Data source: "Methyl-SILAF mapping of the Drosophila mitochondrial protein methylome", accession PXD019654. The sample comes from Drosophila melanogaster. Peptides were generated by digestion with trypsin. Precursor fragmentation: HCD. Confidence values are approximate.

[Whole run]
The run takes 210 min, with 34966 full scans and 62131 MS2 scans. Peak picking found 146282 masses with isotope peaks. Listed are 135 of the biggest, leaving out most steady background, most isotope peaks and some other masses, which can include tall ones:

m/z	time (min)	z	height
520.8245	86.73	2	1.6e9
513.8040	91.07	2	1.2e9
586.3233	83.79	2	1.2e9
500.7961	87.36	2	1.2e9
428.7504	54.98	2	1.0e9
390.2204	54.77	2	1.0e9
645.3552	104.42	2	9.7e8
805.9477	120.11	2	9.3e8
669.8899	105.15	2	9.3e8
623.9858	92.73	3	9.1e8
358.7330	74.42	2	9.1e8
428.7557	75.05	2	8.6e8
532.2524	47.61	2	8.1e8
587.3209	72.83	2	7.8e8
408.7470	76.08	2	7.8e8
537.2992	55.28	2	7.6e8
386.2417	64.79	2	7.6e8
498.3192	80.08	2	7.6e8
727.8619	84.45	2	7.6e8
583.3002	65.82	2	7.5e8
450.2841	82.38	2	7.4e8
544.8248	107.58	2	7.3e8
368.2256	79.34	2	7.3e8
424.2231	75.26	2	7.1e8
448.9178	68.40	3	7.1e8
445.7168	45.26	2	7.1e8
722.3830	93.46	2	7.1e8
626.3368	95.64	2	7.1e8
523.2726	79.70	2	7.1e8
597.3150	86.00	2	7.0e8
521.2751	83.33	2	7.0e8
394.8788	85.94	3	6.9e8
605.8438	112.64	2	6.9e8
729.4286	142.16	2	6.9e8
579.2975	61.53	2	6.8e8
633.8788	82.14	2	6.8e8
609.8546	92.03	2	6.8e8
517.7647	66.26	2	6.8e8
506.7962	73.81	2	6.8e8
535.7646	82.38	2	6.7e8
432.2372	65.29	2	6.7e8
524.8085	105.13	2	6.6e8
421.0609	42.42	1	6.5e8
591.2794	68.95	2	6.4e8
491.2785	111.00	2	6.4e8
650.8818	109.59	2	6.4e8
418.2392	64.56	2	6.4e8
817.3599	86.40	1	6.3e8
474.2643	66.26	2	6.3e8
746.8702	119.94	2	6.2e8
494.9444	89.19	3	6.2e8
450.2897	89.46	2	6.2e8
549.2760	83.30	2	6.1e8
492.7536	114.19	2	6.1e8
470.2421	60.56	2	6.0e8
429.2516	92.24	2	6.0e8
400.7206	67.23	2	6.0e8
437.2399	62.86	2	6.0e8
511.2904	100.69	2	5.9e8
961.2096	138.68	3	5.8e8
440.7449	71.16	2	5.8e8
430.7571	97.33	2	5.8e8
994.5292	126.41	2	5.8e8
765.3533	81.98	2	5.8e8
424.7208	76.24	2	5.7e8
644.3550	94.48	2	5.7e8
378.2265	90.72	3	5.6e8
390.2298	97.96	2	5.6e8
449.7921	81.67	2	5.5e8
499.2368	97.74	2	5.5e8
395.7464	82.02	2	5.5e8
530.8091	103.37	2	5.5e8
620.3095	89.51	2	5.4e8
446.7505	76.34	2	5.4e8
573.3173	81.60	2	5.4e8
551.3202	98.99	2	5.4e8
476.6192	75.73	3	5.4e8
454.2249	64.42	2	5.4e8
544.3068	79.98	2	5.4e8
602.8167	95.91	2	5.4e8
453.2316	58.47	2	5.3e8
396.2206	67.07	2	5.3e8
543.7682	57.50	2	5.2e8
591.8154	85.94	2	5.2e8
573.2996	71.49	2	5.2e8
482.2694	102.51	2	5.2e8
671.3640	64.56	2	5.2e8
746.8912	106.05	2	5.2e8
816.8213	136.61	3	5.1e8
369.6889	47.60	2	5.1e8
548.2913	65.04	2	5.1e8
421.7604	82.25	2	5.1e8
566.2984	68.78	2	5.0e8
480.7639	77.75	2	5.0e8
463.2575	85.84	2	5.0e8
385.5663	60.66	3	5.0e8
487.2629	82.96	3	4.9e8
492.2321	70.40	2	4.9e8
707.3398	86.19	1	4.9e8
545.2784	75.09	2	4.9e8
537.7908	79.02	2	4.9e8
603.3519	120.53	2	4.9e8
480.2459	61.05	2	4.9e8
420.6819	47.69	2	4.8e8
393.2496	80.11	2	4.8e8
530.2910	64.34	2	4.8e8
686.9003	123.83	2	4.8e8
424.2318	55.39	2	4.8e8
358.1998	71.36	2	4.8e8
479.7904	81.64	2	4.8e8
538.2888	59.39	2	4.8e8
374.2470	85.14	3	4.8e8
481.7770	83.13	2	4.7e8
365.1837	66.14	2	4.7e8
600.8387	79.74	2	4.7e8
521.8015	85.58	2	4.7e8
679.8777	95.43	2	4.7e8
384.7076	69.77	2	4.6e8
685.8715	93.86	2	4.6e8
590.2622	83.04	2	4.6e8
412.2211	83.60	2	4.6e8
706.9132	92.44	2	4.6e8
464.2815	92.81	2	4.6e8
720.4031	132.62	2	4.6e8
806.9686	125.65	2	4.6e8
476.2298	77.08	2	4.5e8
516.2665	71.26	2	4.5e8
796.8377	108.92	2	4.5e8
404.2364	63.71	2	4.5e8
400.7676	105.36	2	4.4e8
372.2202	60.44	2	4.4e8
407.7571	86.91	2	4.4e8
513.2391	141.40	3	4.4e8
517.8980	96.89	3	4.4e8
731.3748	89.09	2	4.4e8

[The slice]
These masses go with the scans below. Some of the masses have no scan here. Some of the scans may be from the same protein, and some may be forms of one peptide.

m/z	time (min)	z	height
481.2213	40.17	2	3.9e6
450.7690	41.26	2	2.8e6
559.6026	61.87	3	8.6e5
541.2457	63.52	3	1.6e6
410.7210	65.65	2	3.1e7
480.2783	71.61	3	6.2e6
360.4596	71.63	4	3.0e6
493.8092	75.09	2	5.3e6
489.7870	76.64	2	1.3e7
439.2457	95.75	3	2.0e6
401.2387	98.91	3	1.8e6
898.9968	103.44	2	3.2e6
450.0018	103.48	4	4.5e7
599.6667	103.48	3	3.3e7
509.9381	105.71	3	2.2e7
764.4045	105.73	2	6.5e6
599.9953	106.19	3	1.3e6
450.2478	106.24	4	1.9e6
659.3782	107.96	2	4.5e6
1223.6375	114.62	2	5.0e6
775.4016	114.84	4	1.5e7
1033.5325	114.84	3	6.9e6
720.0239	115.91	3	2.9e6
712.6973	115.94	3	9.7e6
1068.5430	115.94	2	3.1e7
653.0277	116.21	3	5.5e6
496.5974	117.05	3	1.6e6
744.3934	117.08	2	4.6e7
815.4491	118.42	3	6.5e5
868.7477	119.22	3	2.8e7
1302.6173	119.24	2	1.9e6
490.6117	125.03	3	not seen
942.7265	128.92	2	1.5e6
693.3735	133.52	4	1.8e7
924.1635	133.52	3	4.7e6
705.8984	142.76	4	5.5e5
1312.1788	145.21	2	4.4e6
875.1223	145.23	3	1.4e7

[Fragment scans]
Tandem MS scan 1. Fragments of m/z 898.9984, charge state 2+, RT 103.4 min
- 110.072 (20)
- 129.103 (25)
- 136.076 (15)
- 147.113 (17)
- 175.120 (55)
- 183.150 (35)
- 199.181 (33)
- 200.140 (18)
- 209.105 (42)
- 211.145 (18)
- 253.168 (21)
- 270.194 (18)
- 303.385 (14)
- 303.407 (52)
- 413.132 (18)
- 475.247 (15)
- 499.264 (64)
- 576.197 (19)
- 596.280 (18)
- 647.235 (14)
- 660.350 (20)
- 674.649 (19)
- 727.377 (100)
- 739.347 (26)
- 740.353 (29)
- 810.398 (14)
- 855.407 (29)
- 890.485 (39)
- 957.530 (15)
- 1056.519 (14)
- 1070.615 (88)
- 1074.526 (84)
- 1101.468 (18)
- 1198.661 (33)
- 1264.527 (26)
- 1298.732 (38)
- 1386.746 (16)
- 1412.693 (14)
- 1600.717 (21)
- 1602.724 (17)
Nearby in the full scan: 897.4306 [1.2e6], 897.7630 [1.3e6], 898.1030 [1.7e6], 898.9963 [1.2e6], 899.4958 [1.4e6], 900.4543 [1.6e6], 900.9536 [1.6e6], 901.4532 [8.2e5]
Explained peaks: {"y1 +R": 175.120, "y8": 957.530, "y9 +L": 1070.615, "y11 +LD": 1298.732, "b2 +LR": 270.194, "b4 +ND": 499.264, "b6 +LD": 727.377, "b12": 1386.746, "b2-NH3": 253.168, "precursor-NH3++": 890.485, "imm(H)": 110.072, "imm(Y)": 136.076}
Best hit: LRNDLDLYANVVHVR, 90%
Protein: Isocitric dehydrogenase subunit beta (Idh3b, Q9VD58)

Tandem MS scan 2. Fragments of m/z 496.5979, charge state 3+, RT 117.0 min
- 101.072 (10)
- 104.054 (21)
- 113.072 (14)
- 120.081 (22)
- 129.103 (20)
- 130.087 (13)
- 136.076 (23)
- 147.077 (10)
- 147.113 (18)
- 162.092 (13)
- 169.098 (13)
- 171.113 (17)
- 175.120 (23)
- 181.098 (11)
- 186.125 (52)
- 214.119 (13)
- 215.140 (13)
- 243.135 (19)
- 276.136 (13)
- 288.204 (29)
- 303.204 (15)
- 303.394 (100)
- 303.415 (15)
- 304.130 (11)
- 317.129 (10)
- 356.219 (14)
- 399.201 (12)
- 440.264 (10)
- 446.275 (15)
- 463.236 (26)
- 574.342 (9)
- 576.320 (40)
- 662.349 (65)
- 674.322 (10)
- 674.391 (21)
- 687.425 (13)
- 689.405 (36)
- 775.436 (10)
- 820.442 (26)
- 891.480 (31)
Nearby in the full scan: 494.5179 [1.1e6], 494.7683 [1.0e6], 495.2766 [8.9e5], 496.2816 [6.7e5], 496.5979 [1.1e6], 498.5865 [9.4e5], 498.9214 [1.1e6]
Explained peaks: {"y1 +K": 147.113, "y3 +GV": 303.204, "y4 +C[Carbamidomethyl]": 463.236, "y5 +L": 576.320, "y6 +L": 689.405, "y7 +M": 820.442, "y8 +A": 891.480, "b2 +NV": 214.119, "b4 +AN": 399.201, "y1-H2O": 129.103, "y1-NH3": 130.087, "a2": 186.125, "int C[Carbamidomethyl]GV": 317.129, "imm(M)": 104.054}
Best hit: NVANPTAMLLC[Carbamidomethyl]GVK, 99%
Protein: Isocitric dehydrogenase subunit beta (Idh3b, Q9VD58)
Another precursor seems to contribute: IELINQLSETGLR/3 at m/z 495.95, with y1 175.120, b2 243.135, y2 288.204, b3 356.219, y4 446.275, y6 662.349, y7 775.436

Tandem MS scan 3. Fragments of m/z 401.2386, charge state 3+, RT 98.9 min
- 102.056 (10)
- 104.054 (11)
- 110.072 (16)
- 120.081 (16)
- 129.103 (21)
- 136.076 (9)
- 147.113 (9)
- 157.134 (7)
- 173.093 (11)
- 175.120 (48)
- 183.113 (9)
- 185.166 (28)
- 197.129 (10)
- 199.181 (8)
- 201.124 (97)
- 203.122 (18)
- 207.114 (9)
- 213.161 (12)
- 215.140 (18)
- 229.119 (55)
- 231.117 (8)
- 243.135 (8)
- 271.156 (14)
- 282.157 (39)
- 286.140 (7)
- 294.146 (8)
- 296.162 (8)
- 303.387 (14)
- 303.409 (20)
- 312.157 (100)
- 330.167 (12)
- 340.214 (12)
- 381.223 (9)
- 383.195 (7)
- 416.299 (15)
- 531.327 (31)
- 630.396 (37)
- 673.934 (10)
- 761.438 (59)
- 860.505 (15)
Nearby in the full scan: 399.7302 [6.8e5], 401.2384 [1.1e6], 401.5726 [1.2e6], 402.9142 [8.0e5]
Explained peaks: {"y1 +R": 175.120, "y3 +LK": 416.299, "y4 +D": 531.327, "y5 +V": 630.396, "y6 +M": 761.438, "y6++": 381.223, "y7 +V": 860.505, "b2 +VE": 229.119, "a2": 201.124, "int LV-CO": 185.166, "int VM-CO": 203.122, "int LV": 213.161, "int EL-CO": 215.140, "int VM": 231.117, "int EL": 243.135, "imm(E)": 102.056, "imm(M)": 104.054}
Best hit: VELVMVDLKR, 99%
Protein: Venom dipeptidyl peptidase 4 (ome, A2RVG6)

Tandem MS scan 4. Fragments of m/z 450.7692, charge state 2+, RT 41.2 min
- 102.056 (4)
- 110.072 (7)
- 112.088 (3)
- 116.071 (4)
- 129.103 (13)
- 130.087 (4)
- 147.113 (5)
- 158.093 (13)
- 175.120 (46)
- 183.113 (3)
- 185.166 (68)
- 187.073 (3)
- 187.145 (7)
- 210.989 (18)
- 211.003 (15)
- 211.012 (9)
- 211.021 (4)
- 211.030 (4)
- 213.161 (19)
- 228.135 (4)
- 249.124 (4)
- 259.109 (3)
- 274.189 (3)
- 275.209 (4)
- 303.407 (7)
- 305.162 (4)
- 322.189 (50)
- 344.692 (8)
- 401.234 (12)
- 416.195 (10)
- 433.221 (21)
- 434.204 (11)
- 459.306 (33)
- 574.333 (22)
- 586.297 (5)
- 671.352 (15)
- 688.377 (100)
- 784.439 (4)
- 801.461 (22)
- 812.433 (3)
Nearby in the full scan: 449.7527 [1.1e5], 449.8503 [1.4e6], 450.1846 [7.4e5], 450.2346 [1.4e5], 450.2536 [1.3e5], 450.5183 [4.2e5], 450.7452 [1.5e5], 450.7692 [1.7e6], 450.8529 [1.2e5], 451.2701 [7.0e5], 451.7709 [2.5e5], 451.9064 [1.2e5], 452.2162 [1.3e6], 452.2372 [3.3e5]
Explained peaks: {"y1 +R": 175.120, "y2 +V": 274.189, "y4 +GK": 459.306, "y5 +D": 574.333, "y6 +N": 688.377, "y6++": 344.692, "y7 +L": 801.461, "y7++": 401.234, "b2 +VL": 213.161, "y1-NH3": 158.093, "y6-NH3": 671.352, "y7-NH3": 784.439, "a2": 185.166, "int LN": 228.135, "imm(R-NH3)": 112.088}
Best hit: VLNDGKVR, 99%
Protein: Isocitric dehydrogenase subunit beta (Idh3b, Q9VD58)

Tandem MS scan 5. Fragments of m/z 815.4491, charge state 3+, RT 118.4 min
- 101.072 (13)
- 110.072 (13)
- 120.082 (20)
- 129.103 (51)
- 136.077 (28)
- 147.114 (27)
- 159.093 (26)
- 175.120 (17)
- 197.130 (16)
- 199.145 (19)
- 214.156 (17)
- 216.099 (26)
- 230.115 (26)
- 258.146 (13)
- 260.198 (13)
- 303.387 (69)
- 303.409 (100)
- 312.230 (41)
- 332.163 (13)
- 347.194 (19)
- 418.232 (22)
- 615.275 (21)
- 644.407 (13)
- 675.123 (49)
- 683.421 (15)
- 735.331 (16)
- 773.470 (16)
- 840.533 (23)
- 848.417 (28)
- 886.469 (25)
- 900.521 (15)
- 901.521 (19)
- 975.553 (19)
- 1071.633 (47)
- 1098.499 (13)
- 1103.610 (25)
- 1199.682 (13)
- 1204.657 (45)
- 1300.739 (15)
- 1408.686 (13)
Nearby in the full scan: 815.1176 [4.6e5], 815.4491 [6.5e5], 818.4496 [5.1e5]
Explained peaks: -
Best hit: not identified

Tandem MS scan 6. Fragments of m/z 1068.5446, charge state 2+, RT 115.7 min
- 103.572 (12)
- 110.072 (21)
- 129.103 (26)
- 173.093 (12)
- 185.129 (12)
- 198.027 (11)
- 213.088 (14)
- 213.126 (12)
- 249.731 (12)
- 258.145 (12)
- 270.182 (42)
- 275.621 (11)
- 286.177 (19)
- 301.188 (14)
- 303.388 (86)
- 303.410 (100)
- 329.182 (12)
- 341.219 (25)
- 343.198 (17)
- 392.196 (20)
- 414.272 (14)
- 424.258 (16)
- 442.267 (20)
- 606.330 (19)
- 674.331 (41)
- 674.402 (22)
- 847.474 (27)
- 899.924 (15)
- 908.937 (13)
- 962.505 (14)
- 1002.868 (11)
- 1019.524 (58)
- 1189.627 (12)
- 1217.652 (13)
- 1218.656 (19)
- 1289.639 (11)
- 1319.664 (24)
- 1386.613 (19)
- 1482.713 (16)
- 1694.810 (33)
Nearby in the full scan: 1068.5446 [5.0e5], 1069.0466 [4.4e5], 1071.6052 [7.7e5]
Explained peaks: {"y3 +NMK": 392.196, "y5 +TL": 606.330, "y7 +LQ": 847.474, "y8 +D": 962.505, "y9 +G": 1019.524, "y12 +SNV": 1319.664, "y13 +Y": 1482.713, "y15 +PD": 1694.810, "b3 +GVL": 270.182, "b4 +A": 341.219, "b5 +T": 442.267, "b5-H2O": 424.258, "a2": 129.103, "a5": 414.272, "int LAT": 286.177, "int TLN": 329.182, "int LQT": 343.198}
Best hit: GVLATPDYSNVGDLQTLNMK, 99%
Protein: Isocitric dehydrogenase subunit beta (Idh3b, Q9VD58)

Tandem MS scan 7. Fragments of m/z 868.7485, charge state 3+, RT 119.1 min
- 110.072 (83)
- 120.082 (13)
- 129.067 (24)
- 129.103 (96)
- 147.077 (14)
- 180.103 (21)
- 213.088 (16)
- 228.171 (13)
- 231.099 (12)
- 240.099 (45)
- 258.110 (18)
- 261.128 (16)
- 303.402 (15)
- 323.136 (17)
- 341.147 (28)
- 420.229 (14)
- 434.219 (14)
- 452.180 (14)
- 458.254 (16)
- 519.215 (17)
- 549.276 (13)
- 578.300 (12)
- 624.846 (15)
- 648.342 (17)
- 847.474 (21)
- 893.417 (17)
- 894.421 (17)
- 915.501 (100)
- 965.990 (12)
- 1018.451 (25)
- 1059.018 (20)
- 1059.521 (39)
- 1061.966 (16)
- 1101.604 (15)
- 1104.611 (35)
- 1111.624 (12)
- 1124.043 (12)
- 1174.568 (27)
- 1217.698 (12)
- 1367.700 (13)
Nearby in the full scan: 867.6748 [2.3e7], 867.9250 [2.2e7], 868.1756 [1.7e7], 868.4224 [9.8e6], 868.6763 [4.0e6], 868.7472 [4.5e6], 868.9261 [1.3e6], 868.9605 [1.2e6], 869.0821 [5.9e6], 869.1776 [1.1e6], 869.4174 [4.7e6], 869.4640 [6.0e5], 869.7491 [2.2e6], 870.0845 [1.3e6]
Explained peaks: {"y3 +C[Carbamidomethyl]LK": 420.229, "y4 +E": 549.276, "y5 +V": 648.342, "y8 +PGI": 915.501, "y8++": 458.254, "y10 +SV": 1101.604, "y12 +HE": 1367.700, "y17++": 965.990, "y19++ +GE": 1059.018, "b2 +EQ": 258.110, "y1-H2O": 129.103, "b2-H2O": 240.099, "b3-H2O": 341.147, "int TE-H2O": 213.088, "int TE": 231.099, "imm(H)": 110.072, "y19++ isotope": 1059.521}
Best hit: EQTEGEYSALEHESVPGIVEC[Carbamidomethyl]LK, 90%
Protein: Isocitric dehydrogenase subunit beta (Idh3b, Q9VD58)

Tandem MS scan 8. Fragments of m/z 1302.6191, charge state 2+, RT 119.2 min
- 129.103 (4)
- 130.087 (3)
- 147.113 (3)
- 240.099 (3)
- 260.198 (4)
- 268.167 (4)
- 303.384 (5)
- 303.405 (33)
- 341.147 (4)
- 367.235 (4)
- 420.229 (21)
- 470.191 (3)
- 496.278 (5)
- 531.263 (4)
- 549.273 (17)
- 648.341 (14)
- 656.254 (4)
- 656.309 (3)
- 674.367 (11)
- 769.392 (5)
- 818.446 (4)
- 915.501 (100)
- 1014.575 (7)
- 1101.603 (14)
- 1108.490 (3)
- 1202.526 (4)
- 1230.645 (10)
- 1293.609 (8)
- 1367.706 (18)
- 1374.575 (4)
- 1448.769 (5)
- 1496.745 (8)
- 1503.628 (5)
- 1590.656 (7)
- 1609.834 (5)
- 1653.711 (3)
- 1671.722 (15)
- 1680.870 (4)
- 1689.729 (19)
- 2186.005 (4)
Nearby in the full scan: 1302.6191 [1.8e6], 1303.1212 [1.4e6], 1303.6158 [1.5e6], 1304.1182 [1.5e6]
The same neutral mass as scan 7, in a different charge state and at about the same time. The peaks in common include scan 7's y3, y4, y5, y8, y10 and y12.
Explained peaks: {"y1 +K": 147.113, "y2 +L": 260.198, "y3 +C[Carbamidomethyl]": 420.229, "y4 +E": 549.273, "y5 +V": 648.341, "y7 +GI": 818.446, "y8 +P": 915.501, "y9 +V": 1014.575, "y10 +S": 1101.603, "y11 +E": 1230.645, "y12 +H": 1367.706, "y13 +E": 1496.745, "y14 +L": 1609.834, "y15 +A": 1680.870, "b10": 1108.490, "b12 +EH": 1374.575, "b13 +E": 1503.628, "b14 +S": 1590.656, "b15 +V": 1689.729, "y1-H2O": 129.103, "y1-NH3": 130.087, "y4-H2O": 531.263, "b2-H2O": 240.099, "b3-H2O": 341.147, "b4-H2O": 470.191, "b6-H2O": 656.254, "b15-H2O": 1671.722, "precursor-H2O++": 1293.609, "int PGI": 268.167, "int VPGI": 367.235, "int PGIVE": 496.278, "int PGIVEC[Carbamidomethyl]": 656.309}
Best hit: EQTEGEYSALEHESVPGIVEC[Carbamidomethyl]LK, 99%
Protein: Isocitric dehydrogenase subunit beta (Idh3b, Q9VD58)

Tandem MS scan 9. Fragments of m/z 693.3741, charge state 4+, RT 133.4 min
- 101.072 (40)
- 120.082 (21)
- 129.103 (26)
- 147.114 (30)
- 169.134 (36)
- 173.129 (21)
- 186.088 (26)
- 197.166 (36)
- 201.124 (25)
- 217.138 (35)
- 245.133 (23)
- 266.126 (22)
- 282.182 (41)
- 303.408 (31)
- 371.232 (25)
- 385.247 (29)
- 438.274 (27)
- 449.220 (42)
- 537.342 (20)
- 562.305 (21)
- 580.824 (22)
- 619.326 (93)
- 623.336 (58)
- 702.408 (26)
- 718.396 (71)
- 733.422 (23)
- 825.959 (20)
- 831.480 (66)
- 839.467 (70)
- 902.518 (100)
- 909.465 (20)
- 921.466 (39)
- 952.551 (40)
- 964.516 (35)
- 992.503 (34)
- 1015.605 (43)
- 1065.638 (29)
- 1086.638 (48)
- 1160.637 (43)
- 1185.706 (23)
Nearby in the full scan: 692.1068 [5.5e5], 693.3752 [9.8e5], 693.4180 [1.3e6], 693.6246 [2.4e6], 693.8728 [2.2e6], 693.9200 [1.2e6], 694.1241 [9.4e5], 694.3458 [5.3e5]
Explained peaks: {"y1 +K": 147.114, "y6": 702.408, "y7 +H": 839.467, "y8 +I": 952.551, "y9 +L": 1065.638, "y13++": 733.422, "y15++ +GQ": 825.959, "b2 +IM": 245.133, "b5 +IHQ": 623.336, "b9": 921.466, "b10 +A": 992.503, "y1-H2O": 129.103, "a2": 217.138, "int GGA": 186.088, "imm(Q)": 101.072}
Best hit: IMIHQPSGGAQGQATDILIHAEEIIK, 90%
Protein: ATP-dependent Clp protease proteolytic subunit (CG5045, A0AN48)
Another precursor seems to contribute: VTVALALVGIGGMGK/2 at m/z 693.42, with b2 201.124, b4 371.232, y5 449.220, y6 562.305, y7 619.326, y8 718.396, y9 831.480, y10 902.518, y11 1015.605, y12 1086.638, y13 1185.706

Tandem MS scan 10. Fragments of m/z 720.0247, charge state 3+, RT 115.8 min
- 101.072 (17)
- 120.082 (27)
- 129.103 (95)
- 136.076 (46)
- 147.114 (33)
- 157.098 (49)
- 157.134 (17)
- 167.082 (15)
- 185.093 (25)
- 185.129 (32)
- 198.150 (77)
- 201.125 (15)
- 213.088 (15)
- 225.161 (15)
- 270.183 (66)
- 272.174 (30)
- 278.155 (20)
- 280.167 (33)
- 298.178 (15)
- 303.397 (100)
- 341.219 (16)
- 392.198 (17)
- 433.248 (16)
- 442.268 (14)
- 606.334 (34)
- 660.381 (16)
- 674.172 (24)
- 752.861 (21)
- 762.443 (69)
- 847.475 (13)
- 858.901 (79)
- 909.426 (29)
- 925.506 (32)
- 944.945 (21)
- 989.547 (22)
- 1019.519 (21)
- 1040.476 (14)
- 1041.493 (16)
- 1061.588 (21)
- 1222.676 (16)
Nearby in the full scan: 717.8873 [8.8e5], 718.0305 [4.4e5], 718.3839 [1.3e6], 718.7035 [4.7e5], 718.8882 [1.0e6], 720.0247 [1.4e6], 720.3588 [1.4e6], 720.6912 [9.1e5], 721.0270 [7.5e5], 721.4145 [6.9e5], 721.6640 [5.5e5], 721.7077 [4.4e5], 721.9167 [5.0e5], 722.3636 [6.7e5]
Explained peaks: -
Best hit: unidentified

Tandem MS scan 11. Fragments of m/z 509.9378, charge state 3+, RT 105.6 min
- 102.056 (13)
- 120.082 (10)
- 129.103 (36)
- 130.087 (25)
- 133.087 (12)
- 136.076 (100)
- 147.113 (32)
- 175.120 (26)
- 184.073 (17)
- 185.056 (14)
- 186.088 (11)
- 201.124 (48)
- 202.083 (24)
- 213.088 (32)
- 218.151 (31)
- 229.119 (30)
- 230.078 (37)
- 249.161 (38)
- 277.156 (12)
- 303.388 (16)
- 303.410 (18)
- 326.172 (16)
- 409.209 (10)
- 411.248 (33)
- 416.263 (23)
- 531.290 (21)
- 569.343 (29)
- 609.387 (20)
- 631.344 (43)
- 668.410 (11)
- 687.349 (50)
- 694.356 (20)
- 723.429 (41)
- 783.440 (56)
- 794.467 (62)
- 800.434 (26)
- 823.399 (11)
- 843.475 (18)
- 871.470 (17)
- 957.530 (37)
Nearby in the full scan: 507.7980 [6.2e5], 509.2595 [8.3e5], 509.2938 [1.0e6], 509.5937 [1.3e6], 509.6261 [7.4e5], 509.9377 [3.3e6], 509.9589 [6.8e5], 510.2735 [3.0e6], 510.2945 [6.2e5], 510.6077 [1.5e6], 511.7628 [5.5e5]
Relative to scan 1, this peptide measures about 269.19 Da lighter. The peaks in common include scan 1's y1 and y8. Shifted by that mass: scan 1's b4 to 230.078 (b2 here).
Explained peaks: {"y1 +R": 175.120, "y3 +HV": 411.248, "y5 +VV": 609.387, "y6 +N": 723.429, "y7 +A": 794.467, "y8 +Y": 957.530, "b2 +ND": 230.078, "a2": 202.083, "imm(Y)": 136.076}
Best hit: NDLDLYANVVHVR, 99%
Protein: Isocitric dehydrogenase subunit beta (Idh3b, Q9VD58)

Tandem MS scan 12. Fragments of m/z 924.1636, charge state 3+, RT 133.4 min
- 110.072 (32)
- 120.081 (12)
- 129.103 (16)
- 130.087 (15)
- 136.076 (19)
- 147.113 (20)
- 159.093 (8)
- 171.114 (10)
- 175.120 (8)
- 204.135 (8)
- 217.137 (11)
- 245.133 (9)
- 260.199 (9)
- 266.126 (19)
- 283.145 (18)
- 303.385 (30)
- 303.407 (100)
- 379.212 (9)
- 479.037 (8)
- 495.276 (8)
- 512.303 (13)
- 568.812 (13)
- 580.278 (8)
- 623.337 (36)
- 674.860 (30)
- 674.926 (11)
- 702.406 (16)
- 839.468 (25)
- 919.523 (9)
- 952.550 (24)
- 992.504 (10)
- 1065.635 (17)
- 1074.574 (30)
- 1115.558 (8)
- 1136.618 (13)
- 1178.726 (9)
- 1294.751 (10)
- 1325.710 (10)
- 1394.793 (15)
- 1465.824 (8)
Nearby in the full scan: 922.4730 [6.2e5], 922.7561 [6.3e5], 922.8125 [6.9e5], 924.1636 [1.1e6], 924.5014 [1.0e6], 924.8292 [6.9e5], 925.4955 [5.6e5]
The same neutral mass as scan 9, at another charge and at about the same time. The peaks in common include that scan's b2, b5, b10, y1, y6, y7, y8 and y9.
Explained peaks: {"y1 +K": 147.113, "y2 +I": 260.199, "y6": 702.406, "y7 +H": 839.468, "y8 +I": 952.550, "y9 +L": 1065.635, "y10 +I": 1178.726, "y12 +TD": 1394.793, "y13 +A": 1465.824, "y21++": 1074.574, "b2 +IM": 245.133, "b4 +IH": 495.276, "b5 +Q": 623.337, "b10": 992.504, "y1-H2O": 129.103, "y1-NH3": 130.087, "a2": 217.137, "int HQ": 266.126, "int IHQ": 379.212, "imm(H)": 110.072}
Best hit: IMIHQPSGGAQGQATDILIHAEEIIK, 99%
Protein: ATP-dependent Clp protease proteolytic subunit (CG5045, A0AN48)

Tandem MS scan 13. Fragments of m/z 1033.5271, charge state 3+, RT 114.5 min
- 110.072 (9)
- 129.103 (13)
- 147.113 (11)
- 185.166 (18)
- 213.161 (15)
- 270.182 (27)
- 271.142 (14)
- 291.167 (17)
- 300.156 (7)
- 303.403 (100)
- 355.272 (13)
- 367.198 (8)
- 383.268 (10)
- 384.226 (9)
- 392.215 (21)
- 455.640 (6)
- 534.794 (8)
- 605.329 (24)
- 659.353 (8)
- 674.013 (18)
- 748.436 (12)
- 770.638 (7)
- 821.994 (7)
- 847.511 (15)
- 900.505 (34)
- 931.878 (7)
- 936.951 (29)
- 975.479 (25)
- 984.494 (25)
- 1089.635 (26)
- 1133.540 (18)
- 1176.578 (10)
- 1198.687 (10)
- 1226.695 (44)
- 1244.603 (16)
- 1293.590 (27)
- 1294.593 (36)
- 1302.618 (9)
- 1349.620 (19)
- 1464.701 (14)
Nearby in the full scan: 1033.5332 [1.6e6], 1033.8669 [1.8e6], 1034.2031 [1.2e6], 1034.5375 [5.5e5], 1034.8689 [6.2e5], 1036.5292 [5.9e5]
Explained peaks: {"y1 +K": 147.113, "y3 +SG": 291.167, "y4 +T": 392.215, "y7 +GGV": 605.329, "y11": 975.479, "y13 +TG": 1133.540, "y15 +SE": 1349.620, "y20++": 936.951, "y25++": 1244.603, "b2 +VL": 213.161, "b3 +G": 270.182, "b4 +I": 383.268, "b7 +IDH": 748.436, "b8 +V": 847.511, "b10 +LE": 1089.635, "b11 +H": 1226.695, "y1-H2O": 129.103, "a2": 185.166, "a4": 355.272, "imm(H)": 110.072}
Best hit: VLGIIDHVLEHPPETVSETGPASDGGVTSGK, 99%
Protein: ATP-dependent Clp protease proteolytic subunit (CG5045, A0AN48)

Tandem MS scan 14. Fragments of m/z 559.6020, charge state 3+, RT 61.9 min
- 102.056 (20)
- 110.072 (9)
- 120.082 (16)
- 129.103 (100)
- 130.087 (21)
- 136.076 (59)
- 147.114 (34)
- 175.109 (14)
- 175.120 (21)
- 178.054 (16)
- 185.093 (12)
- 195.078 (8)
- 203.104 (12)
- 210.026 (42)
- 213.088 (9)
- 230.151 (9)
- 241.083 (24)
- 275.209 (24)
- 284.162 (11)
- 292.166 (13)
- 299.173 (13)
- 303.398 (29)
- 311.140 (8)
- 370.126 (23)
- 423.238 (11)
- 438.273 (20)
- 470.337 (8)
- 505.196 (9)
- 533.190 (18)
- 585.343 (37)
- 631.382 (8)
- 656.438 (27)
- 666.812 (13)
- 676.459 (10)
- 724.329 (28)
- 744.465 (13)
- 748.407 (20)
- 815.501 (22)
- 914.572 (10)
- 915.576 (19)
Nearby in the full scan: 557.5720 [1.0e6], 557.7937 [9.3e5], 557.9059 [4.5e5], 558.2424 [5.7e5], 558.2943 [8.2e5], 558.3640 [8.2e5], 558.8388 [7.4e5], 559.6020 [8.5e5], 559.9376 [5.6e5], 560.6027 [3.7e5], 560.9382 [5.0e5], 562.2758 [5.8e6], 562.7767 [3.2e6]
Explained peaks: {"y1 +R": 175.120, "y3 +FT": 423.238, "y12++": 666.812, "y13++ +D": 724.329, "b2 +TK": 230.151, "imm(F)": 120.082}
Best hit: TKDLGGQSTTQDFTR, carrying a sodium ion in place of a proton (+21.982 Da) at an undetermined site, 40% / other, 60%
Protein: Isocitric dehydrogenase subunit beta (Idh3b, Q9VD58), if the peptide is right

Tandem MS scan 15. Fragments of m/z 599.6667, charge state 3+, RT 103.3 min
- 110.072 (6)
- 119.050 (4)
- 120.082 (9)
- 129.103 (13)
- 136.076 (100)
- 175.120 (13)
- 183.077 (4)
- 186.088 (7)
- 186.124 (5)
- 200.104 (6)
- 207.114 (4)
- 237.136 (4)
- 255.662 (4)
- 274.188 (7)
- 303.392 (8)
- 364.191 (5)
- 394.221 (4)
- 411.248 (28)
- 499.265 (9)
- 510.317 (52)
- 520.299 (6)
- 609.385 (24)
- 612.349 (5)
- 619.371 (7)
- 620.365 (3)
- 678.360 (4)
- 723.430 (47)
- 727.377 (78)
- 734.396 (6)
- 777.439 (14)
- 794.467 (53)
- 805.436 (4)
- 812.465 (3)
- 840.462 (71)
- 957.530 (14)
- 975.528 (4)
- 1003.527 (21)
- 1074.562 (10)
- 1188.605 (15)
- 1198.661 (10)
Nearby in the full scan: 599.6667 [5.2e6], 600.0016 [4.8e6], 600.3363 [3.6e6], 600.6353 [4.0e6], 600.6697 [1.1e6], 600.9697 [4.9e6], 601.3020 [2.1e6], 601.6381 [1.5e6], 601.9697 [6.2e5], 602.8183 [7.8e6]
The same neutral mass as scan 1, in a different charge state and at about the same time. Recurring here: scan 1's b4, b6, y1 and y8.
Explained peaks: {"y1 +R": 175.120, "y2 +V": 274.188, "y3 +H": 411.248, "y4 +V": 510.317, "y4++": 255.662, "y5 +V": 609.385, "y6 +N": 723.430, "y7 +A": 794.467, "y8 +Y": 957.530, "b4": 499.265, "b5 +L": 612.349, "b6 +D": 727.377, "b6++": 364.191, "b7 +L": 840.462, "b8 +Y": 1003.527, "b9 +A": 1074.562, "b10 +N": 1188.605, "y3-NH3": 394.221, "y7-NH3": 777.439, "a7": 812.465, "a8": 975.528, "int AN": 186.088, "int VH": 237.136, "imm(H)": 110.072, "imm(Y)": 136.076}
Best hit: LRNDLDLYANVVHVR, 99%
Protein: Isocitric dehydrogenase subunit beta (Idh3b, Q9VD58)

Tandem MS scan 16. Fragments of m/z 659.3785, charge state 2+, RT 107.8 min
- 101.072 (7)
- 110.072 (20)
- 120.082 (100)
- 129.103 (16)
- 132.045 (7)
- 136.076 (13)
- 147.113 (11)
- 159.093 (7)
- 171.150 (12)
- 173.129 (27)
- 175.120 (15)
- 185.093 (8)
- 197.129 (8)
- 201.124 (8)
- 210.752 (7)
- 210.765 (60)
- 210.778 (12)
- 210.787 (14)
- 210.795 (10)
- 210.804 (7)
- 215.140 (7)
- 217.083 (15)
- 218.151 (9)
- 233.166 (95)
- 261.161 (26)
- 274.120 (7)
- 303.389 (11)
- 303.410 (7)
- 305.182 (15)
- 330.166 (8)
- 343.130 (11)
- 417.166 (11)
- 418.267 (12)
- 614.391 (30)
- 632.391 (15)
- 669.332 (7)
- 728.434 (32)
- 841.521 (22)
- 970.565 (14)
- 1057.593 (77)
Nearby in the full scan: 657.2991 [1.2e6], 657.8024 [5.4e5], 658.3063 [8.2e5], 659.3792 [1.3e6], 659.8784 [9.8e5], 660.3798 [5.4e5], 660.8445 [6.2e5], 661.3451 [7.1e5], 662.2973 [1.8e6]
Explained peaks: {"y1 +K": 147.113, "y2 +A": 218.151, "y3 +S": 305.182, "y4 +L": 418.267, "y6 +PV": 614.391, "y7 +N": 728.434, "y8 +I": 841.521, "y9 +E": 970.565, "y10 +S": 1057.593, "b2 +FL": 261.161, "y1-H2O": 129.103, "y2-NH3": 201.124, "a2": 233.166, "int PV": 197.129, "int SE": 217.083, "int LSE": 330.166, "imm(F)": 120.082}
Best hit: FLSEINPVLSAK, 99%
Protein: Isocitric dehydrogenase subunit beta (Idh3b, Q9VD58)

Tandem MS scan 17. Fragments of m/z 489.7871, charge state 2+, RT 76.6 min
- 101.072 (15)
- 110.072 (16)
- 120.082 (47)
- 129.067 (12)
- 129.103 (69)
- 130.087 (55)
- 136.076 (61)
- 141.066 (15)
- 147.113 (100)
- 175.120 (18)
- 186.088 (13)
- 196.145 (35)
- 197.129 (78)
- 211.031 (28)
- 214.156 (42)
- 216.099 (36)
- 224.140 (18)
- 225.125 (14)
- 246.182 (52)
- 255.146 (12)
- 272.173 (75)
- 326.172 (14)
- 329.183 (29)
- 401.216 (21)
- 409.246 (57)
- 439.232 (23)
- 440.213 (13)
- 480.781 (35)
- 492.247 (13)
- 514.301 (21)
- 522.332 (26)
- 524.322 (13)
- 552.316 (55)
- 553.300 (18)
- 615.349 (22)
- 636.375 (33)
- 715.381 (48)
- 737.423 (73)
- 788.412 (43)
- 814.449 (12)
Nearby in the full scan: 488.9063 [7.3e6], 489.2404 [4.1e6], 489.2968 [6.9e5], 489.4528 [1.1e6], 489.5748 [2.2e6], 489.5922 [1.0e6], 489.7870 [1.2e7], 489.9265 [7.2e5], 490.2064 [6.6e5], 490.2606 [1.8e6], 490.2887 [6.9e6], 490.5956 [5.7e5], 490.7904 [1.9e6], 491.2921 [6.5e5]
Explained peaks: {"y1 +K": 147.113, "y2 +V": 246.182, "y3 +Y": 409.246, "y4 +I": 522.332, "y5 +N": 636.375, "y6 +T": 737.423, "y1-H2O": 129.103, "y1-NH3": 130.087, "b2-H2O": 224.140, "b2-NH3": 225.125, "b3-NH3": 326.172, "b4-H2O": 439.232, "b4-NH3": 440.213, "b5-H2O": 552.316, "b5-NH3": 553.300, "b6-H2O": 715.381, "b7-H2O": 814.449, "a1": 101.072, "a2": 214.156, "precursor-H2O++": 480.781, "int TN": 216.099, "int LTN": 329.183, "int TNIY": 492.247, "imm(Y)": 136.076}
Best hit: QLTNIYVK, 99%
Protein: ATP-dependent Clp protease proteolytic subunit (CG5045, A0AN48)

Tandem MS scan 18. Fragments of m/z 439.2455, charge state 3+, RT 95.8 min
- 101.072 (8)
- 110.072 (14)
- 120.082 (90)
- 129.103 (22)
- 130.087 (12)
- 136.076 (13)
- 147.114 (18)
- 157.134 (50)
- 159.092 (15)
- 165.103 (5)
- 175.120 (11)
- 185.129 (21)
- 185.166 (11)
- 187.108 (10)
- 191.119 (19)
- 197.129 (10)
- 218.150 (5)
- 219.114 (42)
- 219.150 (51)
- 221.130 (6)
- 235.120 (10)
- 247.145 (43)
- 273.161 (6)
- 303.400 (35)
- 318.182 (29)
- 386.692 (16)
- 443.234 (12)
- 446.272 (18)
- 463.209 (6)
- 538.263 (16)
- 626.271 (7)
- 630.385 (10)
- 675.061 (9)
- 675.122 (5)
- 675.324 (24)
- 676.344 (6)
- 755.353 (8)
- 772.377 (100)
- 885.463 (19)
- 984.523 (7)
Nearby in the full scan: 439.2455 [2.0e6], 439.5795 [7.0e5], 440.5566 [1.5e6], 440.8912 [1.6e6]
Explained peaks: {"y1 +K": 147.114, "y4 +NNY": 538.263, "y5 +H": 675.324, "y6 +P": 772.377, "y6++": 386.692, "y7 +L": 885.463, "y7++": 443.234, "y8 +V": 984.523, "b2 +LA": 185.129, "y1-H2O": 129.103, "y1-NH3": 130.087, "y6-NH3": 755.353, "a2": 157.134, "int AF-CO": 191.119, "int AF": 219.114, "int FV-CO": 219.150, "int PH": 235.120, "int FV": 247.145, "int AFV": 318.182, "int PHNN": 463.209, "int PHNNY": 626.271, "imm(H)": 110.072, "imm(F)": 120.082, "imm(Y)": 136.076}
Best hit: LAFVLPHNNYK, 99%
Protein: Venom dipeptidyl peptidase 4 (ome, A2RVG6)

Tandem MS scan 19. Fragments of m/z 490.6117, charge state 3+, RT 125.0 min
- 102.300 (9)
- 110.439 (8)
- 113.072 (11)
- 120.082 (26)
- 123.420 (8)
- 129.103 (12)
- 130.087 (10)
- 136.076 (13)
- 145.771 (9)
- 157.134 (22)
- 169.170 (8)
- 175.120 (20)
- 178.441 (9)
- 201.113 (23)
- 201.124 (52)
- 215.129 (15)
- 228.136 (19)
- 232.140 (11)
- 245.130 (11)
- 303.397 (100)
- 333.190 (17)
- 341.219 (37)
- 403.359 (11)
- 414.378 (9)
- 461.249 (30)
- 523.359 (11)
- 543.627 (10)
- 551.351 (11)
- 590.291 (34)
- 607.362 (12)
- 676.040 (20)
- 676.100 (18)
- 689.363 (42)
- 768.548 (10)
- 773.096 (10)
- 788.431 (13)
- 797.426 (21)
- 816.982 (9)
Explained peaks: {"y1 +R": 175.120, "y2 +G": 232.140, "y3 +T": 333.190, "y4 +Q": 461.249, "y5 +E": 590.291, "y6 +V": 689.363, "y7 +V": 788.431, "b2 +IN": 228.136, "b3 +L": 341.219}
Best hit: INLIPMVVEQTGR, 99%
Protein: ATP-dependent Clp protease proteolytic subunit (CG5045, A0AN48)

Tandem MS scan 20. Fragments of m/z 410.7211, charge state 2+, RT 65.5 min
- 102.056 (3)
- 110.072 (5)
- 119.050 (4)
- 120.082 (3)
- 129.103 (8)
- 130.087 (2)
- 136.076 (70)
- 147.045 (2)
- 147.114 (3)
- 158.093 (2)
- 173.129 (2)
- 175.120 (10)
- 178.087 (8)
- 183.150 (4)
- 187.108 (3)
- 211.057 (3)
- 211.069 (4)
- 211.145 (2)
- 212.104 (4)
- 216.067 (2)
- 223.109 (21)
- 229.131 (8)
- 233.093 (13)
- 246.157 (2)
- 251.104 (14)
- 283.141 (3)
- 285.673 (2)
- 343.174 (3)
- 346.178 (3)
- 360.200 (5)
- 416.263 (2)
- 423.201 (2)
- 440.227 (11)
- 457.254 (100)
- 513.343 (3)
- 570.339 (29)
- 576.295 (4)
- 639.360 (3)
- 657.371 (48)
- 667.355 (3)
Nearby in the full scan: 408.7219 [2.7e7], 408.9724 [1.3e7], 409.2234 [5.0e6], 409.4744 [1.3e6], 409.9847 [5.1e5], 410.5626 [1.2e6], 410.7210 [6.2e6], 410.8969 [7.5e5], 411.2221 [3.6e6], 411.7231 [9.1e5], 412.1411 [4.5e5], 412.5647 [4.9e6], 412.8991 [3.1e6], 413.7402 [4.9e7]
Explained peaks: {"y1 +R": 175.120, "y2 +A": 246.157, "y3 +N": 360.200, "y4 +P": 457.254, "y4++": 229.131, "y5 +L": 570.339, "y5++": 285.673, "y6 +S": 657.371, "b2 +YS": 251.104, "y1-NH3": 158.093, "y3-NH3": 343.174, "y4-NH3": 440.227, "y6-H2O": 639.360, "b2-H2O": 233.093, "b3-H2O": 346.178, "a2": 223.109, "int LP-CO": 183.150, "int LP": 211.145, "int PN": 212.104, "int PNA": 283.141, "imm(Y)": 136.076}
Best hit: YSLPNAR, 99%
Protein: ATP-dependent Clp protease proteolytic subunit (CG5045, A0AN48)

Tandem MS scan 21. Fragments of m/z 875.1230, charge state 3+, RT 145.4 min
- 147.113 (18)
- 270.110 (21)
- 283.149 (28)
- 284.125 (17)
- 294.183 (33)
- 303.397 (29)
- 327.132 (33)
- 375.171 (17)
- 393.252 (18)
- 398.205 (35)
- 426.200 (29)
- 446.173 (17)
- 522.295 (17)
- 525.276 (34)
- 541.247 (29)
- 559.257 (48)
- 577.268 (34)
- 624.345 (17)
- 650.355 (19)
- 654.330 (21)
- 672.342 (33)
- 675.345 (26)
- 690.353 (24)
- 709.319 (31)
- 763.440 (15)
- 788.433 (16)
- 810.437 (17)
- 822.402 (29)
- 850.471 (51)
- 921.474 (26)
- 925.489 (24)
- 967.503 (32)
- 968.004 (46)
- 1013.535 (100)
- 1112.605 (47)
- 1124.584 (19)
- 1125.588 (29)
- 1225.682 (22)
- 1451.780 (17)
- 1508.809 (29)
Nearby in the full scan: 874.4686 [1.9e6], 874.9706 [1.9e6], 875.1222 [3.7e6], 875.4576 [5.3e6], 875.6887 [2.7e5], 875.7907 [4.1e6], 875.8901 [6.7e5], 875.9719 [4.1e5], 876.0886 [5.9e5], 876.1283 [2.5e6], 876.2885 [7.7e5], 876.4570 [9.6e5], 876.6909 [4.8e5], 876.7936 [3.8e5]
Explained peaks: {"y1 +K": 147.113, "y2 +F": 294.183, "y3 +V": 393.252, "y4 +E": 522.295, "y5 +Q": 650.355, "y6 +L": 763.440, "y7 +S": 850.471, "y8 +Y": 1013.535, "y9 +V": 1112.605, "y10 +L": 1225.682, "y12 +PE": 1451.780, "y13 +G": 1508.809, "y18++": 967.503, "b5": 577.268, "b6 +I": 690.353, "b4-H2O": 446.173, "b5-H2O": 559.257, "b6-H2O": 672.342, "int PGD": 270.110, "int GPE": 284.125, "int PGDG": 327.132, "int C[Carbamidomethyl]TL": 375.171, "int PGDGV": 426.200, "y18++ isotope": 968.004}
Best hit: TTC[Carbamidomethyl]TLIPGDGVGPELVYSLQEVFK, 99%
Protein: Isocitric dehydrogenase subunit beta (Idh3b, Q9VD58)

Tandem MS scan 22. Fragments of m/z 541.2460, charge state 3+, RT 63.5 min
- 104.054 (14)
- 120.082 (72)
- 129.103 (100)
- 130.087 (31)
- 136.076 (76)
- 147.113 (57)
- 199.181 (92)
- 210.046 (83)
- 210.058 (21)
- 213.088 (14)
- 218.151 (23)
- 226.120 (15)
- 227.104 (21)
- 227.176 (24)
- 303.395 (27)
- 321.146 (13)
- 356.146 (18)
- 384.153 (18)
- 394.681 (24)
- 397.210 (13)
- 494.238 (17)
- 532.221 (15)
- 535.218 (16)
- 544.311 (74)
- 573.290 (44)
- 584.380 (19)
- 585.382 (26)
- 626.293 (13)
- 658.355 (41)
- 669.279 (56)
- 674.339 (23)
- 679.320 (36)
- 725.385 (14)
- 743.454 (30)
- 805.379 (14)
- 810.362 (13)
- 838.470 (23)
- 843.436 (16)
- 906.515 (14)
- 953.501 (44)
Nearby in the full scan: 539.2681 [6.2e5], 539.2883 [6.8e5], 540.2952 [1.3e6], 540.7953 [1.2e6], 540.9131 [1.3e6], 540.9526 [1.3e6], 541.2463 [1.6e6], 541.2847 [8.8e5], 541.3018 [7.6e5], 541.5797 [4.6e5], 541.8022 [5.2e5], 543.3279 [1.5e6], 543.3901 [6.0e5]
Explained peaks: {"y1 +K": 147.113, "y2 +A": 218.151, "y5 +PEE": 573.290, "y6 +T": 674.339, "y7 +M": 805.379, "b4": 532.221, "b5 +H": 669.279, "y1-H2O": 129.103, "y1-NH3": 130.087, "y7-NH3++": 394.681, "int PEE": 356.146, "imm(M)": 104.054, "imm(F)": 120.082}
Best hit: MERDHFMTPEEAK with an M+1 precursor, 99%
Protein: ATP-dependent Clp protease proteolytic subunit (CG5045, A0AN48)

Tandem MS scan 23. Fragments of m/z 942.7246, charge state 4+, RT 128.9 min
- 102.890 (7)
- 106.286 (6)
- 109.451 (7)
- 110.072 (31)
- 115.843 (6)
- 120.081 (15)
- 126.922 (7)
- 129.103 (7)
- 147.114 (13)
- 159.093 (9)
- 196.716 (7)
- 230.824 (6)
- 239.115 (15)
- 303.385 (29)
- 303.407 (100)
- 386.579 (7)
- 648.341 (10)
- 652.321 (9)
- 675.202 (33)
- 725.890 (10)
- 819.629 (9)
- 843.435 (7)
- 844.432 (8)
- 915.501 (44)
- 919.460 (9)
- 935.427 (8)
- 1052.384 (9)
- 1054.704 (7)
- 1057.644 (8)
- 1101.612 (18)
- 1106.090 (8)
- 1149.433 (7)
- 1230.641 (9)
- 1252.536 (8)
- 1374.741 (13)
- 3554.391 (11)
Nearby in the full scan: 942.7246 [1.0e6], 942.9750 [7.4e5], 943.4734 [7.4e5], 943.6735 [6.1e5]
Explained peaks: {"y1 +K": 147.114, "y5": 648.341, "y8 +PGI": 915.501, "y10 +SV": 1101.612, "y11 +E": 1230.641, "b2 +HT": 239.115, "y1-H2O": 129.103, "imm(H)": 110.072}
Best hit: HTNIDTVIIREQTEGEYSALEHESVPGIVEC[Carbamidomethyl]LK with an M+1 precursor, 30% / HTN[Deamidated]IDTVIIREQTEGEYSALEHESVPGIVEC[Carbamidomethyl]LK, 25% / HTNIDTVIIREQ[Deamidated]TEGEYSALEHESVPGIVEC[Carbamidomethyl]LK, 5% / other, 40%
Deamidation and a 13C precursor both add about 1 Da.
Protein: Isocitric dehydrogenase subunit beta (Idh3b, Q9VD58), if the peptide is right

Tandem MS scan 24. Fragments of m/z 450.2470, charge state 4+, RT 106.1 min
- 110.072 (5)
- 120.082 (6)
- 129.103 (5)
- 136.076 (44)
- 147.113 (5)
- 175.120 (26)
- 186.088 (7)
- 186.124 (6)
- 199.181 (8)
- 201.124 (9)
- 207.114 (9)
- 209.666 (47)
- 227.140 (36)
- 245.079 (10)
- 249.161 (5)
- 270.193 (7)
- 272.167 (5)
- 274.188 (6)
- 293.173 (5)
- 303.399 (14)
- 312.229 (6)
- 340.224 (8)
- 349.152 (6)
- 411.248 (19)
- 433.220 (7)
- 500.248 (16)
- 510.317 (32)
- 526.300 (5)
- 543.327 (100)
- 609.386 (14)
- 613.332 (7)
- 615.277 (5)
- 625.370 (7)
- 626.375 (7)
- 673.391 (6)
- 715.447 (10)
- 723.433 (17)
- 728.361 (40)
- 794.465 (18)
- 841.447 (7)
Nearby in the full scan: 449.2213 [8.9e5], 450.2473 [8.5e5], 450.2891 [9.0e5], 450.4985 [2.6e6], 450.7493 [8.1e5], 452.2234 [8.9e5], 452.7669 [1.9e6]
Against scan 1, the neutral mass is about 0.98 Da heavier. The peaks in common include scan 1's b2 and y1. Shifted by that mass: scan 1's b4 to 500.248, b6 to 728.361.
Explained peaks: {"y1 +R": 175.120, "y2 +V": 274.188, "y3 +H": 411.248, "y4 +V": 510.317, "y5 +V": 609.386, "y6 +N": 723.433, "y7 +A": 794.465, "b2 +LR": 270.193, "b4 +N[Deamidated]D": 500.248, "b5 +L": 613.332, "b6 +D": 728.361, "b7 +L": 841.447, "int AN": 186.088, "int YAN": 349.152, "imm(H)": 110.072, "imm(Y)": 136.076}
Best hit: LRN[Deamidated]DLDLYANVVHVR, 95%
Protein: Isocitric dehydrogenase subunit beta (Idh3b, Q9VD58)

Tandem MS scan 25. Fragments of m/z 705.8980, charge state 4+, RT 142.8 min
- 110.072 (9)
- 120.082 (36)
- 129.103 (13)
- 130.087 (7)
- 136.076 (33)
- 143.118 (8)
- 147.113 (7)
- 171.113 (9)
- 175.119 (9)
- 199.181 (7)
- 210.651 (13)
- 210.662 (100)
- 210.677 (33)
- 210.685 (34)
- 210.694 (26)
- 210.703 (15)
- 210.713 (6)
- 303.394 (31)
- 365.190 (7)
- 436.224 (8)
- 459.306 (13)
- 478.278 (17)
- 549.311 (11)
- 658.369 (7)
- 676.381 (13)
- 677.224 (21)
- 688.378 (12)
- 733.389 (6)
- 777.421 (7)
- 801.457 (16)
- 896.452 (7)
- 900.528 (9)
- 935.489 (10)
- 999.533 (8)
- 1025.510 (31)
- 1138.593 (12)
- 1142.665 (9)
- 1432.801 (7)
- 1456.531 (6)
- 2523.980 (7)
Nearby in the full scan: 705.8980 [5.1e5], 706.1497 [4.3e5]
Explained peaks: {"y1 +R": 175.119, "y4 +GKV": 459.306, "y6 +ND": 688.378, "y7 +L": 801.457, "y8 +V": 900.528, "y10 +NK": 1142.665, "b3 +HIN": 365.190, "b4 +L": 478.278, "b6 +PT": 676.381, "b8 +YG": 896.452, "b9 +E": 1025.510, "b10 +I": 1138.593, "b6-H2O": 658.369, "imm(H)": 110.072, "imm(Y)": 136.076}
Best hit: HINLPTYGEIIQNAINKVLNDGKVR with an M+1 precursor, 98%
Protein: Isocitric dehydrogenase subunit beta (Idh3b, Q9VD58)

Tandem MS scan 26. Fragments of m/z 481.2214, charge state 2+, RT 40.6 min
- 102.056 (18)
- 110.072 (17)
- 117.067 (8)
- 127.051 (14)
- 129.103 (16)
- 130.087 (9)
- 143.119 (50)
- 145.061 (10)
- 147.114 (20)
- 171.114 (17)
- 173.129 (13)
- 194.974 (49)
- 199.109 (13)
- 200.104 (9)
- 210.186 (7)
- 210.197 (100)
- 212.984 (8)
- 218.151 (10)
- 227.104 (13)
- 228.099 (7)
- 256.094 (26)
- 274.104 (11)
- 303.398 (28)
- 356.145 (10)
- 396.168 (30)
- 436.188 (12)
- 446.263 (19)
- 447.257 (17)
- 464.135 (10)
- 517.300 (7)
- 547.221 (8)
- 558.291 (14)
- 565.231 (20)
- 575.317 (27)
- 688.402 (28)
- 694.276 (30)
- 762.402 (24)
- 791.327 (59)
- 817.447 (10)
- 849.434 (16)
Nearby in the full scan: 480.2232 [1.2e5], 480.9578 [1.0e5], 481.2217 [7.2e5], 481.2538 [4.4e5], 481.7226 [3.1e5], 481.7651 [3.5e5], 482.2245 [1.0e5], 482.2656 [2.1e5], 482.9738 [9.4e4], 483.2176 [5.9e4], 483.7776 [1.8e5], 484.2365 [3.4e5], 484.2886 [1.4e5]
Explained peaks: {"y1 +K": 147.114, "y3 +C[Carbamidomethyl]E": 436.188, "y4 +E": 565.231, "y5 +E": 694.276, "y6 +P": 791.327, "y6++": 396.168, "b2 +AV": 171.114, "y1-H2O": 129.103, "y1-NH3": 130.087, "y4-H2O": 547.221, "a2": 143.119, "int PEE": 356.145, "imm(E)": 102.056}
Best hit: AVPEEC[Carbamidomethyl]EK, 99%
Protein: ATP-dependent Clp protease proteolytic subunit (CG5045, A0AN48)

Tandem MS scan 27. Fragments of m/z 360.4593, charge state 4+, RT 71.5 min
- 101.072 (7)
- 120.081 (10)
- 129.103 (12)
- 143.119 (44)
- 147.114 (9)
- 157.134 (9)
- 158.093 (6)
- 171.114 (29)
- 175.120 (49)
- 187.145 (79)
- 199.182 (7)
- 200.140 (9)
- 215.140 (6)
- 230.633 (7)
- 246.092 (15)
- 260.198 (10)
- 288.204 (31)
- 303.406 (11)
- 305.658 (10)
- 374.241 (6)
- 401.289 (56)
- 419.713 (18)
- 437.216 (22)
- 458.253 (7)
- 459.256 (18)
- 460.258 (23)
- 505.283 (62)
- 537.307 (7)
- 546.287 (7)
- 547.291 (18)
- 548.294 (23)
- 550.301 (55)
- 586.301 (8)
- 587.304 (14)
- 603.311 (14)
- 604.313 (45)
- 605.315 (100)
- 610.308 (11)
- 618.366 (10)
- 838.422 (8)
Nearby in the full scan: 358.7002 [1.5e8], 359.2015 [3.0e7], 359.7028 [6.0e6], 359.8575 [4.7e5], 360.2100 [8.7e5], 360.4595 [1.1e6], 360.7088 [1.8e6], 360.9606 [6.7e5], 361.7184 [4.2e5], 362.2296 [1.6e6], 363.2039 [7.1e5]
Explained peaks: {"y1 +R": 175.120, "y2 +I": 288.204, "y3 +I": 401.289, "b5": 610.308, "b5++": 305.658, "b7 +ID": 838.422, "b7++": 419.713, "y1-NH3": 158.093}
Best hit: TRHTNIDTVIIR, 90%
Protein: Isocitric dehydrogenase subunit beta (Idh3b, Q9VD58)

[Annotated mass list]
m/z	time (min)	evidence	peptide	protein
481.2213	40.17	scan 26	AVPEEC[Carbamidomethyl]EK	ATP-dependent Clp protease proteolytic subunit (A0AN48)
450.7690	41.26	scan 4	VLNDGKVR	Idh3b
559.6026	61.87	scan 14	TKDLGGQSTTQDFTR with a sodium ion in place of a proton (+21.982 Da); the site is not settled (only a guess)	Idh3b, if the peptide is right
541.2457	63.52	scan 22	MERDHFMTPEEAK with an M+1 precursor	ATP-dependent Clp protease proteolytic subunit (A0AN48)
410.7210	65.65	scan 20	YSLPNAR	ATP-dependent Clp protease proteolytic subunit (A0AN48)
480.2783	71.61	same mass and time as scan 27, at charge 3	TRHTNIDTVIIR	Idh3b
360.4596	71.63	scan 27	TRHTNIDTVIIR	Idh3b
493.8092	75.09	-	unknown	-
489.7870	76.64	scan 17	QLTNIYVK	ATP-dependent Clp protease proteolytic subunit (A0AN48)
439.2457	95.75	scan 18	LAFVLPHNNYK	ome
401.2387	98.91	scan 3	VELVMVDLKR	ome
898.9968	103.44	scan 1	LRNDLDLYANVVHVR	Idh3b
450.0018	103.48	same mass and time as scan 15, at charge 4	LRNDLDLYANVVHVR	Idh3b
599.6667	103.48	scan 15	LRNDLDLYANVVHVR	Idh3b
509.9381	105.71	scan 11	NDLDLYANVVHVR	Idh3b
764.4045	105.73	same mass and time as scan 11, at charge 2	NDLDLYANVVHVR	Idh3b
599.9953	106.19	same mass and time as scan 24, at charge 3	LRN[Deamidated]DLDLYANVVHVR	Idh3b
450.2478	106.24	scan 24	LRN[Deamidated]DLDLYANVVHVR	Idh3b
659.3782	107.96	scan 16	FLSEINPVLSAK	Idh3b
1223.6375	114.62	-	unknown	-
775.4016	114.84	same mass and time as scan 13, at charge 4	VLGIIDHVLEHPPETVSETGPASDGGVTSGK	ATP-dependent Clp protease proteolytic subunit (A0AN48)
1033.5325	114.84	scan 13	VLGIIDHVLEHPPETVSETGPASDGGVTSGK	ATP-dependent Clp protease proteolytic subunit (A0AN48)
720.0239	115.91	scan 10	unknown	-
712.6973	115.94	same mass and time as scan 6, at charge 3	GVLATPDYSNVGDLQTLNMK	Idh3b
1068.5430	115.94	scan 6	GVLATPDYSNVGDLQTLNMK	Idh3b
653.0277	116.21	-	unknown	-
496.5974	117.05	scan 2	NVANPTAMLLC[Carbamidomethyl]GVK	Idh3b
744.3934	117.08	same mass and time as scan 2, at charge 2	NVANPTAMLLC[Carbamidomethyl]GVK	Idh3b
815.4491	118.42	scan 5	unknown	-
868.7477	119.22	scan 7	EQTEGEYSALEHESVPGIVEC[Carbamidomethyl]LK	Idh3b
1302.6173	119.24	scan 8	EQTEGEYSALEHESVPGIVEC[Carbamidomethyl]LK	Idh3b
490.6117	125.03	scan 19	INLIPMVVEQTGR	ATP-dependent Clp protease proteolytic subunit (A0AN48)
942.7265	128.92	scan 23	HTNIDTVIIREQTEGEYSALEHESVPGIVEC[Carbamidomethyl]LK with an M+1 precursor (only a guess)	Idh3b, if the peptide is right
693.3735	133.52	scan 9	IMIHQPSGGAQGQATDILIHAEEIIK	ATP-dependent Clp protease proteolytic subunit (A0AN48)
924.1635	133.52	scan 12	IMIHQPSGGAQGQATDILIHAEEIIK	ATP-dependent Clp protease proteolytic subunit (A0AN48)
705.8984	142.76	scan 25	HINLPTYGEIIQNAINKVLNDGKVR with an M+1 precursor	Idh3b
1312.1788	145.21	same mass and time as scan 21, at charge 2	TTC[Carbamidomethyl]TLIPGDGVGPELVYSLQEVFK	Idh3b
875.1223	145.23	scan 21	TTC[Carbamidomethyl]TLIPGDGVGPELVYSLQEVFK	Idh3b

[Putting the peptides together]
- Scans 1, 2, 4, 6, 7, 8, 11, 15, 16, 21, 24, 25 and 27: 10 peptides of Isocitric dehydrogenase subunit beta (Idh3b, Q9VD58). These scans cover residues 38-61, 73-84, 101-135, 142-176, 307-320 and 324-348 of its 370 residues. Scans 14 and 23 may belong here too.
- Scans 3 and 18: 2 peptides of Venom dipeptidyl peptidase 4 (ome, A2RVG6). These scans cover residues 529-538 and 624-634 of its 1040 residues.
- Scans 9, 12, 13, 17, 19, 20, 22 and 26: 7 peptides of ATP-dependent Clp protease proteolytic subunit (CG5045, A0AN48). These scans cover residues 27-39, 139-171, 175-182 and 195-246 of its 253 residues.